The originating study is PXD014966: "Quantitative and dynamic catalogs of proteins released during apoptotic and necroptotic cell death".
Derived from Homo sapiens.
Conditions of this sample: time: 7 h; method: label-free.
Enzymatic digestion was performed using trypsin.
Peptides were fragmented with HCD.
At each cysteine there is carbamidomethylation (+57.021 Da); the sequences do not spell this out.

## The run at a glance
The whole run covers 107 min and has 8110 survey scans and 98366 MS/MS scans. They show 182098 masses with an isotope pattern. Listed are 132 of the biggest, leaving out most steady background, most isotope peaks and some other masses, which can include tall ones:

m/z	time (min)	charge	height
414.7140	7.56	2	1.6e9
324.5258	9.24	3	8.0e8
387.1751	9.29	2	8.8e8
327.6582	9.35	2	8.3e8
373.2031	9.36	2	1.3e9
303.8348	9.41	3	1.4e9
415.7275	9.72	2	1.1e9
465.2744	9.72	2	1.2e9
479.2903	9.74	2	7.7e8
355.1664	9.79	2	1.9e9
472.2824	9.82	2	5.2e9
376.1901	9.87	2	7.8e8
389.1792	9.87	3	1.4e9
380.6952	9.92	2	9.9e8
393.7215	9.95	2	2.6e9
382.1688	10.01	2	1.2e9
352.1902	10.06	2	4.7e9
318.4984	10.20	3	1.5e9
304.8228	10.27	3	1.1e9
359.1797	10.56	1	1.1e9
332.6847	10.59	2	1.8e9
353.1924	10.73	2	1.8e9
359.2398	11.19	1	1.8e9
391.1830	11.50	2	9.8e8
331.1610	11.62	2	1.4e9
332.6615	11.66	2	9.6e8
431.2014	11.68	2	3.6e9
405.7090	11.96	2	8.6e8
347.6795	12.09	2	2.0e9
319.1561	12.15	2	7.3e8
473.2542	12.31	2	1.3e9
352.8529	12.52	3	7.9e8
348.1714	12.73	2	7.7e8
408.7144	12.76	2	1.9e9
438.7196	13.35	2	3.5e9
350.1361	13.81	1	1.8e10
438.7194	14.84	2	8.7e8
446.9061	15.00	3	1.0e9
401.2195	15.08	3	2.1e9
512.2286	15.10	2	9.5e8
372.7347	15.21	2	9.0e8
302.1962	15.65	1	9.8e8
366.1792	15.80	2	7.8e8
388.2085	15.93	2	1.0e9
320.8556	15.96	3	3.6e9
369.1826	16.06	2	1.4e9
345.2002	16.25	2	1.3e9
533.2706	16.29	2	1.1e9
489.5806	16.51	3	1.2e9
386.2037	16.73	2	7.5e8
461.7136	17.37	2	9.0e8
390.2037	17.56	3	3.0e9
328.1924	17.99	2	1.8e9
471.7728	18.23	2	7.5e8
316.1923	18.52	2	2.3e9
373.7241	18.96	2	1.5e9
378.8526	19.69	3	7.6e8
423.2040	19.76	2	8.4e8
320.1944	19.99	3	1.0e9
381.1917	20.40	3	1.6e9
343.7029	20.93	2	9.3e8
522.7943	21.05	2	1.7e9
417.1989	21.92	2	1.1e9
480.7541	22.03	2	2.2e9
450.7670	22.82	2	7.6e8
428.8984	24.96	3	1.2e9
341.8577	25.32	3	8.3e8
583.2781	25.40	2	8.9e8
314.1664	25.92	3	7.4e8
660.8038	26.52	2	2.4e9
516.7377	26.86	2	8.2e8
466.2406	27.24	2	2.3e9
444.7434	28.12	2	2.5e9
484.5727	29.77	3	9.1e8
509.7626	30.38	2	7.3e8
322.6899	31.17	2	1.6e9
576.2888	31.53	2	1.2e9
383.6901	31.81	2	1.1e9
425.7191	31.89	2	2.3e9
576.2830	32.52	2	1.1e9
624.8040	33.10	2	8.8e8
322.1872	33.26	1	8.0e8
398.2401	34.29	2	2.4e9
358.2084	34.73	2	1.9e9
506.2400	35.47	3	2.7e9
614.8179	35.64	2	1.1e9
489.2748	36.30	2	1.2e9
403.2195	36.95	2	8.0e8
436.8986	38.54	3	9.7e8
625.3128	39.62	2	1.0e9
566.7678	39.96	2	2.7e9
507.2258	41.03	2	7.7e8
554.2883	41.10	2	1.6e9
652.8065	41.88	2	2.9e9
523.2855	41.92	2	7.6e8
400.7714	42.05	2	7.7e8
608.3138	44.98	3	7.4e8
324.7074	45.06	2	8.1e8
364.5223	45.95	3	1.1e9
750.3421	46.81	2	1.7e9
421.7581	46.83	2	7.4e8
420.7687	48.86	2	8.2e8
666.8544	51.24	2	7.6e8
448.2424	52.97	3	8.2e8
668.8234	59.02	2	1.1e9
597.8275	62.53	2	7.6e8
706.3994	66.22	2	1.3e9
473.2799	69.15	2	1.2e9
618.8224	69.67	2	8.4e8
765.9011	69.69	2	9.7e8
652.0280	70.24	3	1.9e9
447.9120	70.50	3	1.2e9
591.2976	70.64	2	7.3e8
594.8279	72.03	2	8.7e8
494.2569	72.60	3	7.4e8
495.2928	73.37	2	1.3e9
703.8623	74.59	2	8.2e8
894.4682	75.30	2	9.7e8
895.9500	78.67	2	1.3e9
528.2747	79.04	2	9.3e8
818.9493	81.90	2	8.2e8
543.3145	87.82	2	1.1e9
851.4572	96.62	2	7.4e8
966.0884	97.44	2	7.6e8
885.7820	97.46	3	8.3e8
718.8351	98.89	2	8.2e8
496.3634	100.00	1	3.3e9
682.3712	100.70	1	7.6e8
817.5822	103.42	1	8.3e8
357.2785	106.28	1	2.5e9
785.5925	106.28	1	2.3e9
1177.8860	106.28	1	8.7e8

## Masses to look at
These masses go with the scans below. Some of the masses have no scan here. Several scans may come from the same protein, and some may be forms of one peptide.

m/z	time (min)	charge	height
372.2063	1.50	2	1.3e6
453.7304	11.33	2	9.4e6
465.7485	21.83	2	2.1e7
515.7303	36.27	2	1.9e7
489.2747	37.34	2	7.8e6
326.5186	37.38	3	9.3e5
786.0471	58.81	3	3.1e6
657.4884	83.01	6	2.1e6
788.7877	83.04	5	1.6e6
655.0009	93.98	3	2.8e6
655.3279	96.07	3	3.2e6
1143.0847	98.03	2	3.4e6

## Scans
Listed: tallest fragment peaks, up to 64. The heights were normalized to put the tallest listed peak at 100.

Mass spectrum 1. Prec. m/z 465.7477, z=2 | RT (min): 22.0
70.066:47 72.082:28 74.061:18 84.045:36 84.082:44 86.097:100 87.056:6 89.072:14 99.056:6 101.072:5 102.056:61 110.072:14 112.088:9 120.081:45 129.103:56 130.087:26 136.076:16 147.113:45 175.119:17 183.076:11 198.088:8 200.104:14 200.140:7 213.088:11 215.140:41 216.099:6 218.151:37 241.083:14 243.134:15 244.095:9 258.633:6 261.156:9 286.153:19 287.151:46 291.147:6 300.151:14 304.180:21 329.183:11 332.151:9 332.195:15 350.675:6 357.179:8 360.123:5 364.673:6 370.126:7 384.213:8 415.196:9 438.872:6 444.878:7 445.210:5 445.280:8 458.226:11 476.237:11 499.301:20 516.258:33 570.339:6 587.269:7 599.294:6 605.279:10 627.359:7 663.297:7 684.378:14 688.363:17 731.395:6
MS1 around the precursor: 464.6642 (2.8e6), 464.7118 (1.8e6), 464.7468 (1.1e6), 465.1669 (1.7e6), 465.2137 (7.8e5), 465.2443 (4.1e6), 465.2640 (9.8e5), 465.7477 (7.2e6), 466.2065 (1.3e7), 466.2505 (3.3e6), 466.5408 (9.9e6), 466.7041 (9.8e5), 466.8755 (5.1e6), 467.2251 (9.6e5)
Marked peaks: {"147.11": "y1", "261.16": "y2", "332.20": "y3", "445.28": "y4", "688.36": "y6", "243.13": "b2", "357.18": "b3", "599.29": "b5", "129.10": "y1-H2O", "130.09": "y1-NH3", "215.14": "a2", "329.18": "a3", "84.05": "immonium E-H2O", "84.08": "immonium K-NH3", "86.10": "immonium L/I", "87.06": "immonium N", "102.06": "immonium E"}
Proposed sequence: LENEIANK
Est. probability: 0.98
Alternatives: -
Source protein: Liprin-alpha-1 (PPFIA1, Q13136) (or a close relative)
Looks chimeric with: FRPDM(+15.99)EEEEAK (3+, m/z 466.21): y2 218.15, b2 304.18, y4 476.24, b4 516.26, y5 605.28, b5 663.30

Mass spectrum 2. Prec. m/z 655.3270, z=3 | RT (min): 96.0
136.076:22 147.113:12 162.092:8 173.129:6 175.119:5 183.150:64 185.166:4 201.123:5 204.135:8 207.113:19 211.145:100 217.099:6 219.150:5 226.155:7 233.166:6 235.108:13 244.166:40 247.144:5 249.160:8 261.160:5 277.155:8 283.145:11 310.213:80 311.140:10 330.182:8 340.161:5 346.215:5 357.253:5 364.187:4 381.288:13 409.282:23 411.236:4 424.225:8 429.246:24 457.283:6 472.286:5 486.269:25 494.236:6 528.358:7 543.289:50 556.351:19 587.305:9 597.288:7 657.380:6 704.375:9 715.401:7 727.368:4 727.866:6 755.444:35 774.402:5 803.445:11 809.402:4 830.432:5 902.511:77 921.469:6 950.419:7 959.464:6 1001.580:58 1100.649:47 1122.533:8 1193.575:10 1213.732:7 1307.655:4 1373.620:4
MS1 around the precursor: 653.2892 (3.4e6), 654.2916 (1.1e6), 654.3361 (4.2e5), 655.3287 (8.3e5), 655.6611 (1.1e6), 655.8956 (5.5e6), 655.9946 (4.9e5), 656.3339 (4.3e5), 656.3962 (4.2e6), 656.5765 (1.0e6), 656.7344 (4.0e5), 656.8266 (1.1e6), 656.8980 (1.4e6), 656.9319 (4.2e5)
Marked peaks: {"147.11": "y1", "244.17": "y2", "357.25": "y3", "587.31": "y5", "715.40": "y6", "830.43": "y7", "959.46": "y8", "1122.53": "y9", "1193.58": "y10", "597.29": "y10²⁺", "727.37": "y12²⁺", "235.11": "b2", "226.16": "y2-H2O", "217.10": "b2-H2O", "330.18": "b3-H2O", "207.11": "a2", "136.08": "immonium Y", "727.87": "y12²⁺ isotope"}
Proposed sequence: FSLYFLAYEDKN(+0.98)DIPK
Est. probability: 0.98
Alternatives: -
Source protein: Lactoylglutathione lyase (GLO1, Q04760)

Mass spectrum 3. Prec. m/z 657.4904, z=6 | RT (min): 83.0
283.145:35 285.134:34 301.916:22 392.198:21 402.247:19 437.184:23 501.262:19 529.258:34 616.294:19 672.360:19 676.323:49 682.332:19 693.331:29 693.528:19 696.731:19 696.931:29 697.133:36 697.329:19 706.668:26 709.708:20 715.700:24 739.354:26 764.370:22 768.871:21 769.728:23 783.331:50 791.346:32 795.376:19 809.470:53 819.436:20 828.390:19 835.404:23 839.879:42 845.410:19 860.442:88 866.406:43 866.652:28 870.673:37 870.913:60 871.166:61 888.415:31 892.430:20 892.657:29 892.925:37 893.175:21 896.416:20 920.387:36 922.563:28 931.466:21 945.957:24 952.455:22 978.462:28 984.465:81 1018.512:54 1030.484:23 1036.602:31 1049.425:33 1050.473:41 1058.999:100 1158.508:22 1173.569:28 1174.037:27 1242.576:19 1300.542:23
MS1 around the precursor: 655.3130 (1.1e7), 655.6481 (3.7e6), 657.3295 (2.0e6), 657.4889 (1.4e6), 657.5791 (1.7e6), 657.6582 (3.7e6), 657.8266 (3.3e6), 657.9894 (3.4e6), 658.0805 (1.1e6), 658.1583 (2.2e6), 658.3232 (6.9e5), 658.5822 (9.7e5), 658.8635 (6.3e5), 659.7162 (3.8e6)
Marked peaks: {"402.25": "y3", "676.32": "y5", "791.35": "y6", "920.39": "y7", "1049.43": "y8", "1300.54": "y10", "783.33": "y12²⁺", "839.88": "y13²⁺", "896.42": "y14²⁺", "945.96": "y15²⁺", "1059.00": "y17²⁺", "1173.57": "y19²⁺", "828.39": "y20³⁺", "984.47": "y25³⁺", "1050.47": "y17-NH3²⁺", "392.20": "internal-PFF", "529.26": "internal-PFFH"}
Proposed sequence: ILFSPFFHPGNSIHTQPEVILHQNHEEDNCVQR
Est. probability: 0.90
Alternatives: -
Source protein: Transcription factor ETV6 (ETV6, P41212)

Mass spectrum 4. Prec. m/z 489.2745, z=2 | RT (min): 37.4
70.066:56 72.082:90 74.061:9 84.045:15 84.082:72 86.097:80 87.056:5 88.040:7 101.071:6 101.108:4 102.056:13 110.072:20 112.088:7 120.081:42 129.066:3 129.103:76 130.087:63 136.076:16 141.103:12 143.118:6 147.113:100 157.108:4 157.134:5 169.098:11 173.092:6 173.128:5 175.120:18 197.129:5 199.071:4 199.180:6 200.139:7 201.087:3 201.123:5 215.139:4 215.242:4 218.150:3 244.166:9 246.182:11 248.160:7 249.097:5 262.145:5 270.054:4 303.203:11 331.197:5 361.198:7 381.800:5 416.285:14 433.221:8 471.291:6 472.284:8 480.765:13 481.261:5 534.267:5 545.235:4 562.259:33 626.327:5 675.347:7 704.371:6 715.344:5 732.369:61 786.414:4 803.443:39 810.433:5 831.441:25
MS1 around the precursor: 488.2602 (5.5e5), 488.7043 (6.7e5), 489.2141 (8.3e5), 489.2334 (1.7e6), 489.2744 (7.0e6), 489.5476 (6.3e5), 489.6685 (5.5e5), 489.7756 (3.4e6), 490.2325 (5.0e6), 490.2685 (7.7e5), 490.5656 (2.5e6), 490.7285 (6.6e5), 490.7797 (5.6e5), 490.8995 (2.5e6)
Marked peaks: {"147.11": "y1", "246.18": "y2", "303.20": "y3", "416.29": "y4", "433.22": "b3", "562.26": "b4", "675.35": "b5", "732.37": "b6", "831.44": "b7", "129.10": "y1-H2O", "130.09": "y1-NH3", "545.24": "b4-NH3", "715.34": "b6-NH3", "534.27": "a4", "704.37": "a6", "803.44": "a7", "480.77": "p-NH3²⁺", "72.08": "immonium V", "84.05": "immonium E-H2O", "84.08": "immonium K-NH3", "86.10": "immonium L/I", "101.11": "immonium K", "102.06": "immonium E", "112.09": "immonium R-NH3", "120.08": "immonium F"}
Proposed sequence: RFEELGVK
Est. probability: 0.99
Alternatives: -
Source protein: Lactoylglutathione lyase (GLO1, Q04760)

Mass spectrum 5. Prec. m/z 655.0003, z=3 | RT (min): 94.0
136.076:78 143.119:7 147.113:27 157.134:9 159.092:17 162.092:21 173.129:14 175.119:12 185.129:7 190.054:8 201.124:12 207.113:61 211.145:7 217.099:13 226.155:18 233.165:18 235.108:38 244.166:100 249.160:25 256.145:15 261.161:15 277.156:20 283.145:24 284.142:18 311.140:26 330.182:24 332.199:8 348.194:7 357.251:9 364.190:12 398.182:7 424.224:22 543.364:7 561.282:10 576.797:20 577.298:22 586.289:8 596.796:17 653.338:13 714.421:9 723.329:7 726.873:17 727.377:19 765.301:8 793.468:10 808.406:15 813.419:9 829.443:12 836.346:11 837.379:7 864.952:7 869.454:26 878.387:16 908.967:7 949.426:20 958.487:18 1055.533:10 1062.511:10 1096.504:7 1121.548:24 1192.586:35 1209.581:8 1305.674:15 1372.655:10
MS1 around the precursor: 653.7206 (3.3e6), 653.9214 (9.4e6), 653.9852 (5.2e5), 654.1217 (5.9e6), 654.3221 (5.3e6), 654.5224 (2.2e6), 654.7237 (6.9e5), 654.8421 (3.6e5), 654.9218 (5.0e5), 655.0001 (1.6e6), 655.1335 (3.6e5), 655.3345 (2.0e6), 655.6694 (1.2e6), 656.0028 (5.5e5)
Relative to scan 2, the neutral mass is about 0.98 Da lighter. Shared peaks include that scan's b2, y1, y2 and y3. Moved by the same mass: that scan's y6 to 714.42, y7 to 829.44, y8 to 958.49, y9 to 1121.55, y10 to 1192.59.
Marked peaks: {"147.11": "y1", "244.17": "y2", "357.25": "y3", "714.42": "y6", "829.44": "y7", "958.49": "y8", "1121.55": "y9", "561.28": "y9²⁺", "1192.59": "y10", "596.80": "y10²⁺", "1305.67": "y11", "653.34": "y11²⁺", "726.87": "y12²⁺", "808.41": "y13²⁺", "864.95": "y14²⁺", "235.11": "b2", "348.19": "b3", "226.16": "y2-H2O", "217.10": "b2-H2O", "330.18": "b3-H2O", "207.11": "a2", "157.13": "internal-LA-CO", "173.13": "internal-SL-CO", "185.13": "internal-LA", "201.12": "internal-SL", "211.15": "internal-IP", "233.17": "internal-FL-CO", "249.16": "internal-LY-CO", "261.16": "internal-FL", "277.16": "internal-LY", "283.15": "internal-YF-CO", "311.14": "internal-YF", "332.20": "internal-FLA", "364.19": "internal-SLY", "424.22": "internal-LYF", "136.08": "immonium Y", "727.38": "y12²⁺ isotope"}
Proposed sequence: FSLYFLAYEDKNDIPK
Est. probability: 0.99
Alternatives: -
Source protein: Lactoylglutathione lyase (GLO1, Q04760)

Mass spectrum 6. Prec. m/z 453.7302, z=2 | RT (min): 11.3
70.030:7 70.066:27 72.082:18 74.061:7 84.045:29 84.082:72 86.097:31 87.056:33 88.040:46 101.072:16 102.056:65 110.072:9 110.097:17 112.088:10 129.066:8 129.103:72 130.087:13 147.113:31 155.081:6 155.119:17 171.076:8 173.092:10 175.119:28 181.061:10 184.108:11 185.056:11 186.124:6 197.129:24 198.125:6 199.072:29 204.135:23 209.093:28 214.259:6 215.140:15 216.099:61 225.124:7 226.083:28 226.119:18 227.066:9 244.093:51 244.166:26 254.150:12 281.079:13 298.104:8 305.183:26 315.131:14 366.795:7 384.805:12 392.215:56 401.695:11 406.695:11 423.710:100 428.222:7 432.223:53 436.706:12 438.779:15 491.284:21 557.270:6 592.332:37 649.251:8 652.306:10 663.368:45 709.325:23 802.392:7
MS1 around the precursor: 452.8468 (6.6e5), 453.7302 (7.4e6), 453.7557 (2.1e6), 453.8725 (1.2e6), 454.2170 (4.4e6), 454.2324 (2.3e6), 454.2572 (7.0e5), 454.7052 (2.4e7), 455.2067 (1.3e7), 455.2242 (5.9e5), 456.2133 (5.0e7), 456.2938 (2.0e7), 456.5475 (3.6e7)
Marked peaks: {"147.11": "y1", "204.14": "y2", "305.18": "y3", "392.22": "y4", "491.28": "y5", "592.33": "y6", "663.37": "y7", "244.09": "b2", "315.13": "b3", "129.10": "y1-H2O", "130.09": "y1-NH3", "186.12": "y2-H2O", "226.08": "b2-H2O", "227.07": "b2-NH3", "298.10": "b3-NH3", "87.06": "a1", "216.10": "a2", "72.08": "immonium V", "74.06": "immonium T", "84.05": "immonium E-H2O", "84.08": "immonium K-NH3", "102.06": "immonium E"}
Proposed sequence: NEATVSTGK
Est. probability: 0.99
Alternatives: -
Source protein: HBS1-like protein (HBS1L, Q9Y450)

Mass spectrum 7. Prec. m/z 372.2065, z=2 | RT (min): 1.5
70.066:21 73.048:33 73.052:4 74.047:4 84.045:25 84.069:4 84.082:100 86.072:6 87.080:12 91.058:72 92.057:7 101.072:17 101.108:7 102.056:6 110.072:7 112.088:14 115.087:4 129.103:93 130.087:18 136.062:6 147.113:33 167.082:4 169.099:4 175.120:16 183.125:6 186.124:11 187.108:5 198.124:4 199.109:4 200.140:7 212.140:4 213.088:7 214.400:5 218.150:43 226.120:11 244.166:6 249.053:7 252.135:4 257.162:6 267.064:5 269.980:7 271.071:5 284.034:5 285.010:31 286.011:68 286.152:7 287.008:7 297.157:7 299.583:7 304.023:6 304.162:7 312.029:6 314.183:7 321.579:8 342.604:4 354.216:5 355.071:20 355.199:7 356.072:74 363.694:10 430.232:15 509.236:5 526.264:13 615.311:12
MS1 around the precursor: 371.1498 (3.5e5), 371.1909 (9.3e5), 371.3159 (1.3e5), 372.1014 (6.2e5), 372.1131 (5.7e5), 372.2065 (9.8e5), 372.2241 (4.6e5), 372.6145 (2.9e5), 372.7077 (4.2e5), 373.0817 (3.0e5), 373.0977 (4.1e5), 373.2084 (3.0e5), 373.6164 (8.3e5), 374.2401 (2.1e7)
Marked peaks: {"147.11": "y1", "218.15": "y2", "430.23": "y4", "615.31": "y6", "186.12": "b2", "314.18": "b3", "526.26": "b5", "129.10": "y1-H2O", "130.09": "y1-NH3", "200.14": "y2-H2O", "169.10": "b2-NH3", "297.16": "b3-NH3", "509.24": "b5-NH3", "101.11": "a1", "363.69": "p-NH3²⁺", "70.07": "immonium P", "84.05": "immonium Q-NH3", "84.08": "immonium K-NH3", "101.07": "immonium Q"}
Proposed sequence: KGQPDAK
Est. probability: 0.95
Alternatives: -
Source protein: Peptidyl-prolyl cis-trans isomerase FKBP3 (FKBP3, Q00688)

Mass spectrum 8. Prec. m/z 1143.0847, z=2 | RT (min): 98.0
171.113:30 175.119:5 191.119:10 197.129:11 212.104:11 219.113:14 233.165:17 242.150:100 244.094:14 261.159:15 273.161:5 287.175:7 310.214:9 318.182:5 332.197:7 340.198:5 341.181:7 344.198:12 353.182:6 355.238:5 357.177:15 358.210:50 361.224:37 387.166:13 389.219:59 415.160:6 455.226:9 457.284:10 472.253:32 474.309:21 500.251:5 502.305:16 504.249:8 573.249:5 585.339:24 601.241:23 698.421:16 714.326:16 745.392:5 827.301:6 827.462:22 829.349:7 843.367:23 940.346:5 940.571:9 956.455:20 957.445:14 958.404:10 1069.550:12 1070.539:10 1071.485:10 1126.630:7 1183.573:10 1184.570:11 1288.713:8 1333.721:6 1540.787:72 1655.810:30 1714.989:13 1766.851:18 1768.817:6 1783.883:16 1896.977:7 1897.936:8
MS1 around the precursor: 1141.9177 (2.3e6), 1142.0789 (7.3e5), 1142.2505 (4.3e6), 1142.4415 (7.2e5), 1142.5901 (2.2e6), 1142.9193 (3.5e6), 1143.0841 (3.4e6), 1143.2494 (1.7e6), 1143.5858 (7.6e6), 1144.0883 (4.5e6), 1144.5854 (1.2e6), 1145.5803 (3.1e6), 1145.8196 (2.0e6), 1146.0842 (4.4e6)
Marked peaks: {"261.16": "y2", "358.21": "y3", "472.25": "y4", "585.34": "y5", "698.42": "y6", "827.46": "y7", "1126.63": "y9", "1540.79": "y13", "1655.81": "y14", "1783.88": "y15", "1896.98": "y16", "171.11": "b2", "242.15": "b3", "389.22": "b4", "502.31": "b5", "745.39": "b7", "340.20": "y3-H2O", "341.18": "y3-NH3", "455.23": "y4-NH3", "1766.85": "y15-NH3", "361.22": "a4", "474.31": "a5", "191.12": "internal-AF-CO", "212.10": "internal-NP", "219.11": "internal-AF", "244.09": "internal-QD", "332.20": "internal-LAF", "357.18": "internal-IQD", "415.16": "internal-PD(-18.01)GY", "504.25": "internal-FIQD", "601.24": "internal-PD(-18.01)GYW", "714.33": "internal-PD(-18.01)GYWI"}
Proposed sequence: GLAFIQDPD(-18.01)GYWIEILNPNK
Est. probability: 0.85
Alternatives: -
Source protein: Lactoylglutathione lyase (GLO1, Q04760)

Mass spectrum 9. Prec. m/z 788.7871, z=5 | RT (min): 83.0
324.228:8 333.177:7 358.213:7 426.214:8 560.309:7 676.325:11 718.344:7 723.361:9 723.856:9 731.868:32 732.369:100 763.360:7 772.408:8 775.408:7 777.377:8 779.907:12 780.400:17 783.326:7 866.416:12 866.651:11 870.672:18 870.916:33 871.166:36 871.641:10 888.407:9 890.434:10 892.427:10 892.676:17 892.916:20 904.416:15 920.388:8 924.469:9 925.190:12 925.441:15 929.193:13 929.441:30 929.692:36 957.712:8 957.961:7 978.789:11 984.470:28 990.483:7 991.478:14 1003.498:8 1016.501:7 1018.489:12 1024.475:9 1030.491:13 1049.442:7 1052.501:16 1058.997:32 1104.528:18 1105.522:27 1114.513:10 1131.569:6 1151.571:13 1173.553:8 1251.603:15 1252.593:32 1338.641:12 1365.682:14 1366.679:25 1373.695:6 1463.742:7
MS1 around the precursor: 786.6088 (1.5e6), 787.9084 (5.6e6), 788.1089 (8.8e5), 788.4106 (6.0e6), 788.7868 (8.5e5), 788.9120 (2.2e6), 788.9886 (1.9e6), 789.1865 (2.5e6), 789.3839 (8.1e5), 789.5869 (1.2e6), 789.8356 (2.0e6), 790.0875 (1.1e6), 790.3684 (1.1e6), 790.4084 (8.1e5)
Same neutral mass as scan 3, in a different charge state and at about the same time. The peaks in common include scan 3's y5, y7, y8, y12²⁺, y17²⁺, y19²⁺ and y25³⁺.
Marked peaks: {"676.33": "y5", "920.39": "y7", "1049.44": "y8", "783.33": "y12²⁺", "1059.00": "y17²⁺", "1173.55": "y19²⁺", "984.47": "y25³⁺", "1131.57": "b20²⁺", "1114.51": "y18-NH3²⁺", "1016.50": "b18-H2O²⁺"}
Proposed sequence: ILFSPFFHPGNSIHTQPEVILHQNHEEDNCVQR
Est. probability: 0.90
Alternatives: -
Source protein: Transcription factor ETV6 (ETV6, P41212)
Looks chimeric with: IPLFNTDVDNLEGK (2+, m/z 787.91): b3 324.23, y3 333.18, y5 560.31, y9 990.48

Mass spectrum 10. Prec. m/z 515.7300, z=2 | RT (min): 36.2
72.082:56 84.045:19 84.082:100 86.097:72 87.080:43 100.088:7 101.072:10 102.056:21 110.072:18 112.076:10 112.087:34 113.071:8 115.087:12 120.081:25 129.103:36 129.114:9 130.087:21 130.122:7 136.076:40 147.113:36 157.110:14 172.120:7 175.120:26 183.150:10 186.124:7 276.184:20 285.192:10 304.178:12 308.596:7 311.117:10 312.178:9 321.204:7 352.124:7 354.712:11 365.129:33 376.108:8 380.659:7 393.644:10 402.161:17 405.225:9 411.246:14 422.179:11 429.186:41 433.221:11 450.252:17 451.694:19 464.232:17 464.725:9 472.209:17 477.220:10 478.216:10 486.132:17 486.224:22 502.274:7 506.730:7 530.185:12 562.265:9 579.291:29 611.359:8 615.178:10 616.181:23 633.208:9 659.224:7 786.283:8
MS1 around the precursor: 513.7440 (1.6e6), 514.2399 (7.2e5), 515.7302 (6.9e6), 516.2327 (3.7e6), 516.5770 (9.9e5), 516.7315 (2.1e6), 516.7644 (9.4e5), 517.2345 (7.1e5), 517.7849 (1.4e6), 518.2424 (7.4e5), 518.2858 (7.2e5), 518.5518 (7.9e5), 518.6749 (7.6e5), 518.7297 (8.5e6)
Marked peaks: {"147.11": "y1", "304.18": "b2", "486.13": "b3", "615.18": "b4", "129.10": "y1-H2O", "130.09": "y1-NH3", "285.19": "y3-H2O", "129.11": "a1", "276.18": "a2", "506.73": "p-H2O²⁺", "72.08": "immonium V", "84.05": "immonium E-H2O", "84.08": "immonium K-NH3", "86.10": "immonium L/I", "102.06": "immonium E", "112.09": "immonium R-NH3", "120.08": "immonium F"}
Proposed sequence: RFEELGVK with an iron(III) ion in place of three protons (+52.911 Da) (unlocalised)
Est. probability: 0.45
Alternatives: -
Source protein: Lactoylglutathione lyase (GLO1, Q04760), if the peptide is right

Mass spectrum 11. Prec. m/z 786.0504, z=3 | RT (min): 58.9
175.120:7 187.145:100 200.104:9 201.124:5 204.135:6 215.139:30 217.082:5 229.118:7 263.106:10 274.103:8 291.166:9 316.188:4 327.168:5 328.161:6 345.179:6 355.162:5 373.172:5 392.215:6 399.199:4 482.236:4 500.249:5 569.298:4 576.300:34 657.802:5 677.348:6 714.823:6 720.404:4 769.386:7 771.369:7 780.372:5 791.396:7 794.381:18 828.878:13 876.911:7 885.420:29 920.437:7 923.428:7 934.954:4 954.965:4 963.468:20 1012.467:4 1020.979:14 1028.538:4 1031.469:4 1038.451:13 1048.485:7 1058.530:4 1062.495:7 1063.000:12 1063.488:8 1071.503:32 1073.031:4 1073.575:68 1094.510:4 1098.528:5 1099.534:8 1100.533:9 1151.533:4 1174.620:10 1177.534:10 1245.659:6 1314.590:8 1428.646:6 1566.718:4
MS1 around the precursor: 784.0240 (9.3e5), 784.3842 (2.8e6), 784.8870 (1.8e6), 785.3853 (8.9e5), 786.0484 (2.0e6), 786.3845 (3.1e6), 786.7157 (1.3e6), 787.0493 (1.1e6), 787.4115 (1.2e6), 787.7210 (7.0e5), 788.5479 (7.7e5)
Marked peaks: {"204.14": "y2", "291.17": "y3", "392.22": "y4", "576.30": "y6", "677.35": "y7", "791.40": "y8", "920.44": "y9", "1048.49": "y10", "1177.53": "y11", "1314.59": "y12", "657.80": "y12²⁺", "1428.65": "y13", "714.82": "y13²⁺", "771.37": "y14²⁺", "828.88": "y15²⁺", "885.42": "y16²⁺", "934.95": "y17²⁺", "963.47": "y18²⁺", "1020.98": "y19²⁺", "1071.50": "y20²⁺", "215.14": "b2", "316.19": "b3", "1031.47": "y10-NH3", "876.91": "y16-NH3²⁺", "1012.47": "y19-NH3²⁺", "1062.50": "y20-H2O²⁺", "569.30": "b6-H2O", "187.15": "a2", "780.37": "p-NH3³⁺", "201.12": "internal-LD-CO", "217.08": "internal-TD", "229.12": "internal-LD", "274.10": "internal-TDG", "373.17": "internal-TDGV", "1063.00": "y20-H2O²⁺ isotope"}
Proposed sequence: TLTDGVLDINHEQENTPSTSGK
Est. probability: 0.99
Alternatives: -
Source protein: Liprin-alpha-1 (PPFIA1, Q13136)

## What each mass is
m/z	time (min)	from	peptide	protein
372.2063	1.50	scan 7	KGQPDAK	FKBP3
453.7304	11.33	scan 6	NEATVSTGK	HBS1L
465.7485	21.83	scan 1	LENEIANK	PPFIA1 (or a close relative)
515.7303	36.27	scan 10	RFEELGVK with an iron(III) ion in place of three protons (+52.911 Da) (unlocalised) (only a guess)	GLO1, if the peptide is right
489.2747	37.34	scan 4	RFEELGVK	GLO1
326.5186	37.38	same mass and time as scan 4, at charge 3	RFEELGVK	GLO1
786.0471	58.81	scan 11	TLTDGVLDINHEQENTPSTSGK	PPFIA1
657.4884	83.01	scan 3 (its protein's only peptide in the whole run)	ILFSPFFHPGNSIHTQPEVILHQNHEEDNCVQR	ETV6 (rests on one peptide)
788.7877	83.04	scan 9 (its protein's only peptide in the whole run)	ILFSPFFHPGNSIHTQPEVILHQNHEEDNCVQR	ETV6 (rests on one peptide)
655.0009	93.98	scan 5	FSLYFLAYEDKNDIPK	GLO1
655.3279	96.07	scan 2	FSLYFLAYEDKN(+0.98)DIPK	GLO1
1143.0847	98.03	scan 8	GLAFIQDPD(-18.01)GYWIEILNPNK	GLO1

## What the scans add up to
- Scans 1 and 11: 2 peptides of Liprin-alpha-1 (PPFIA1, Q13136). These scans cover residues 215-236 and 346-353 of its 1202 residues. 1 of the peptides could also come from a close relative.
- Scans 2, 4, 5 and 8: 3 peptides of Lactoylglutathione lyase (GLO1, Q04760). These scans cover residues 68-83, 141-148 and 160-179 of its 184 residues. Scan 10 may belong here too.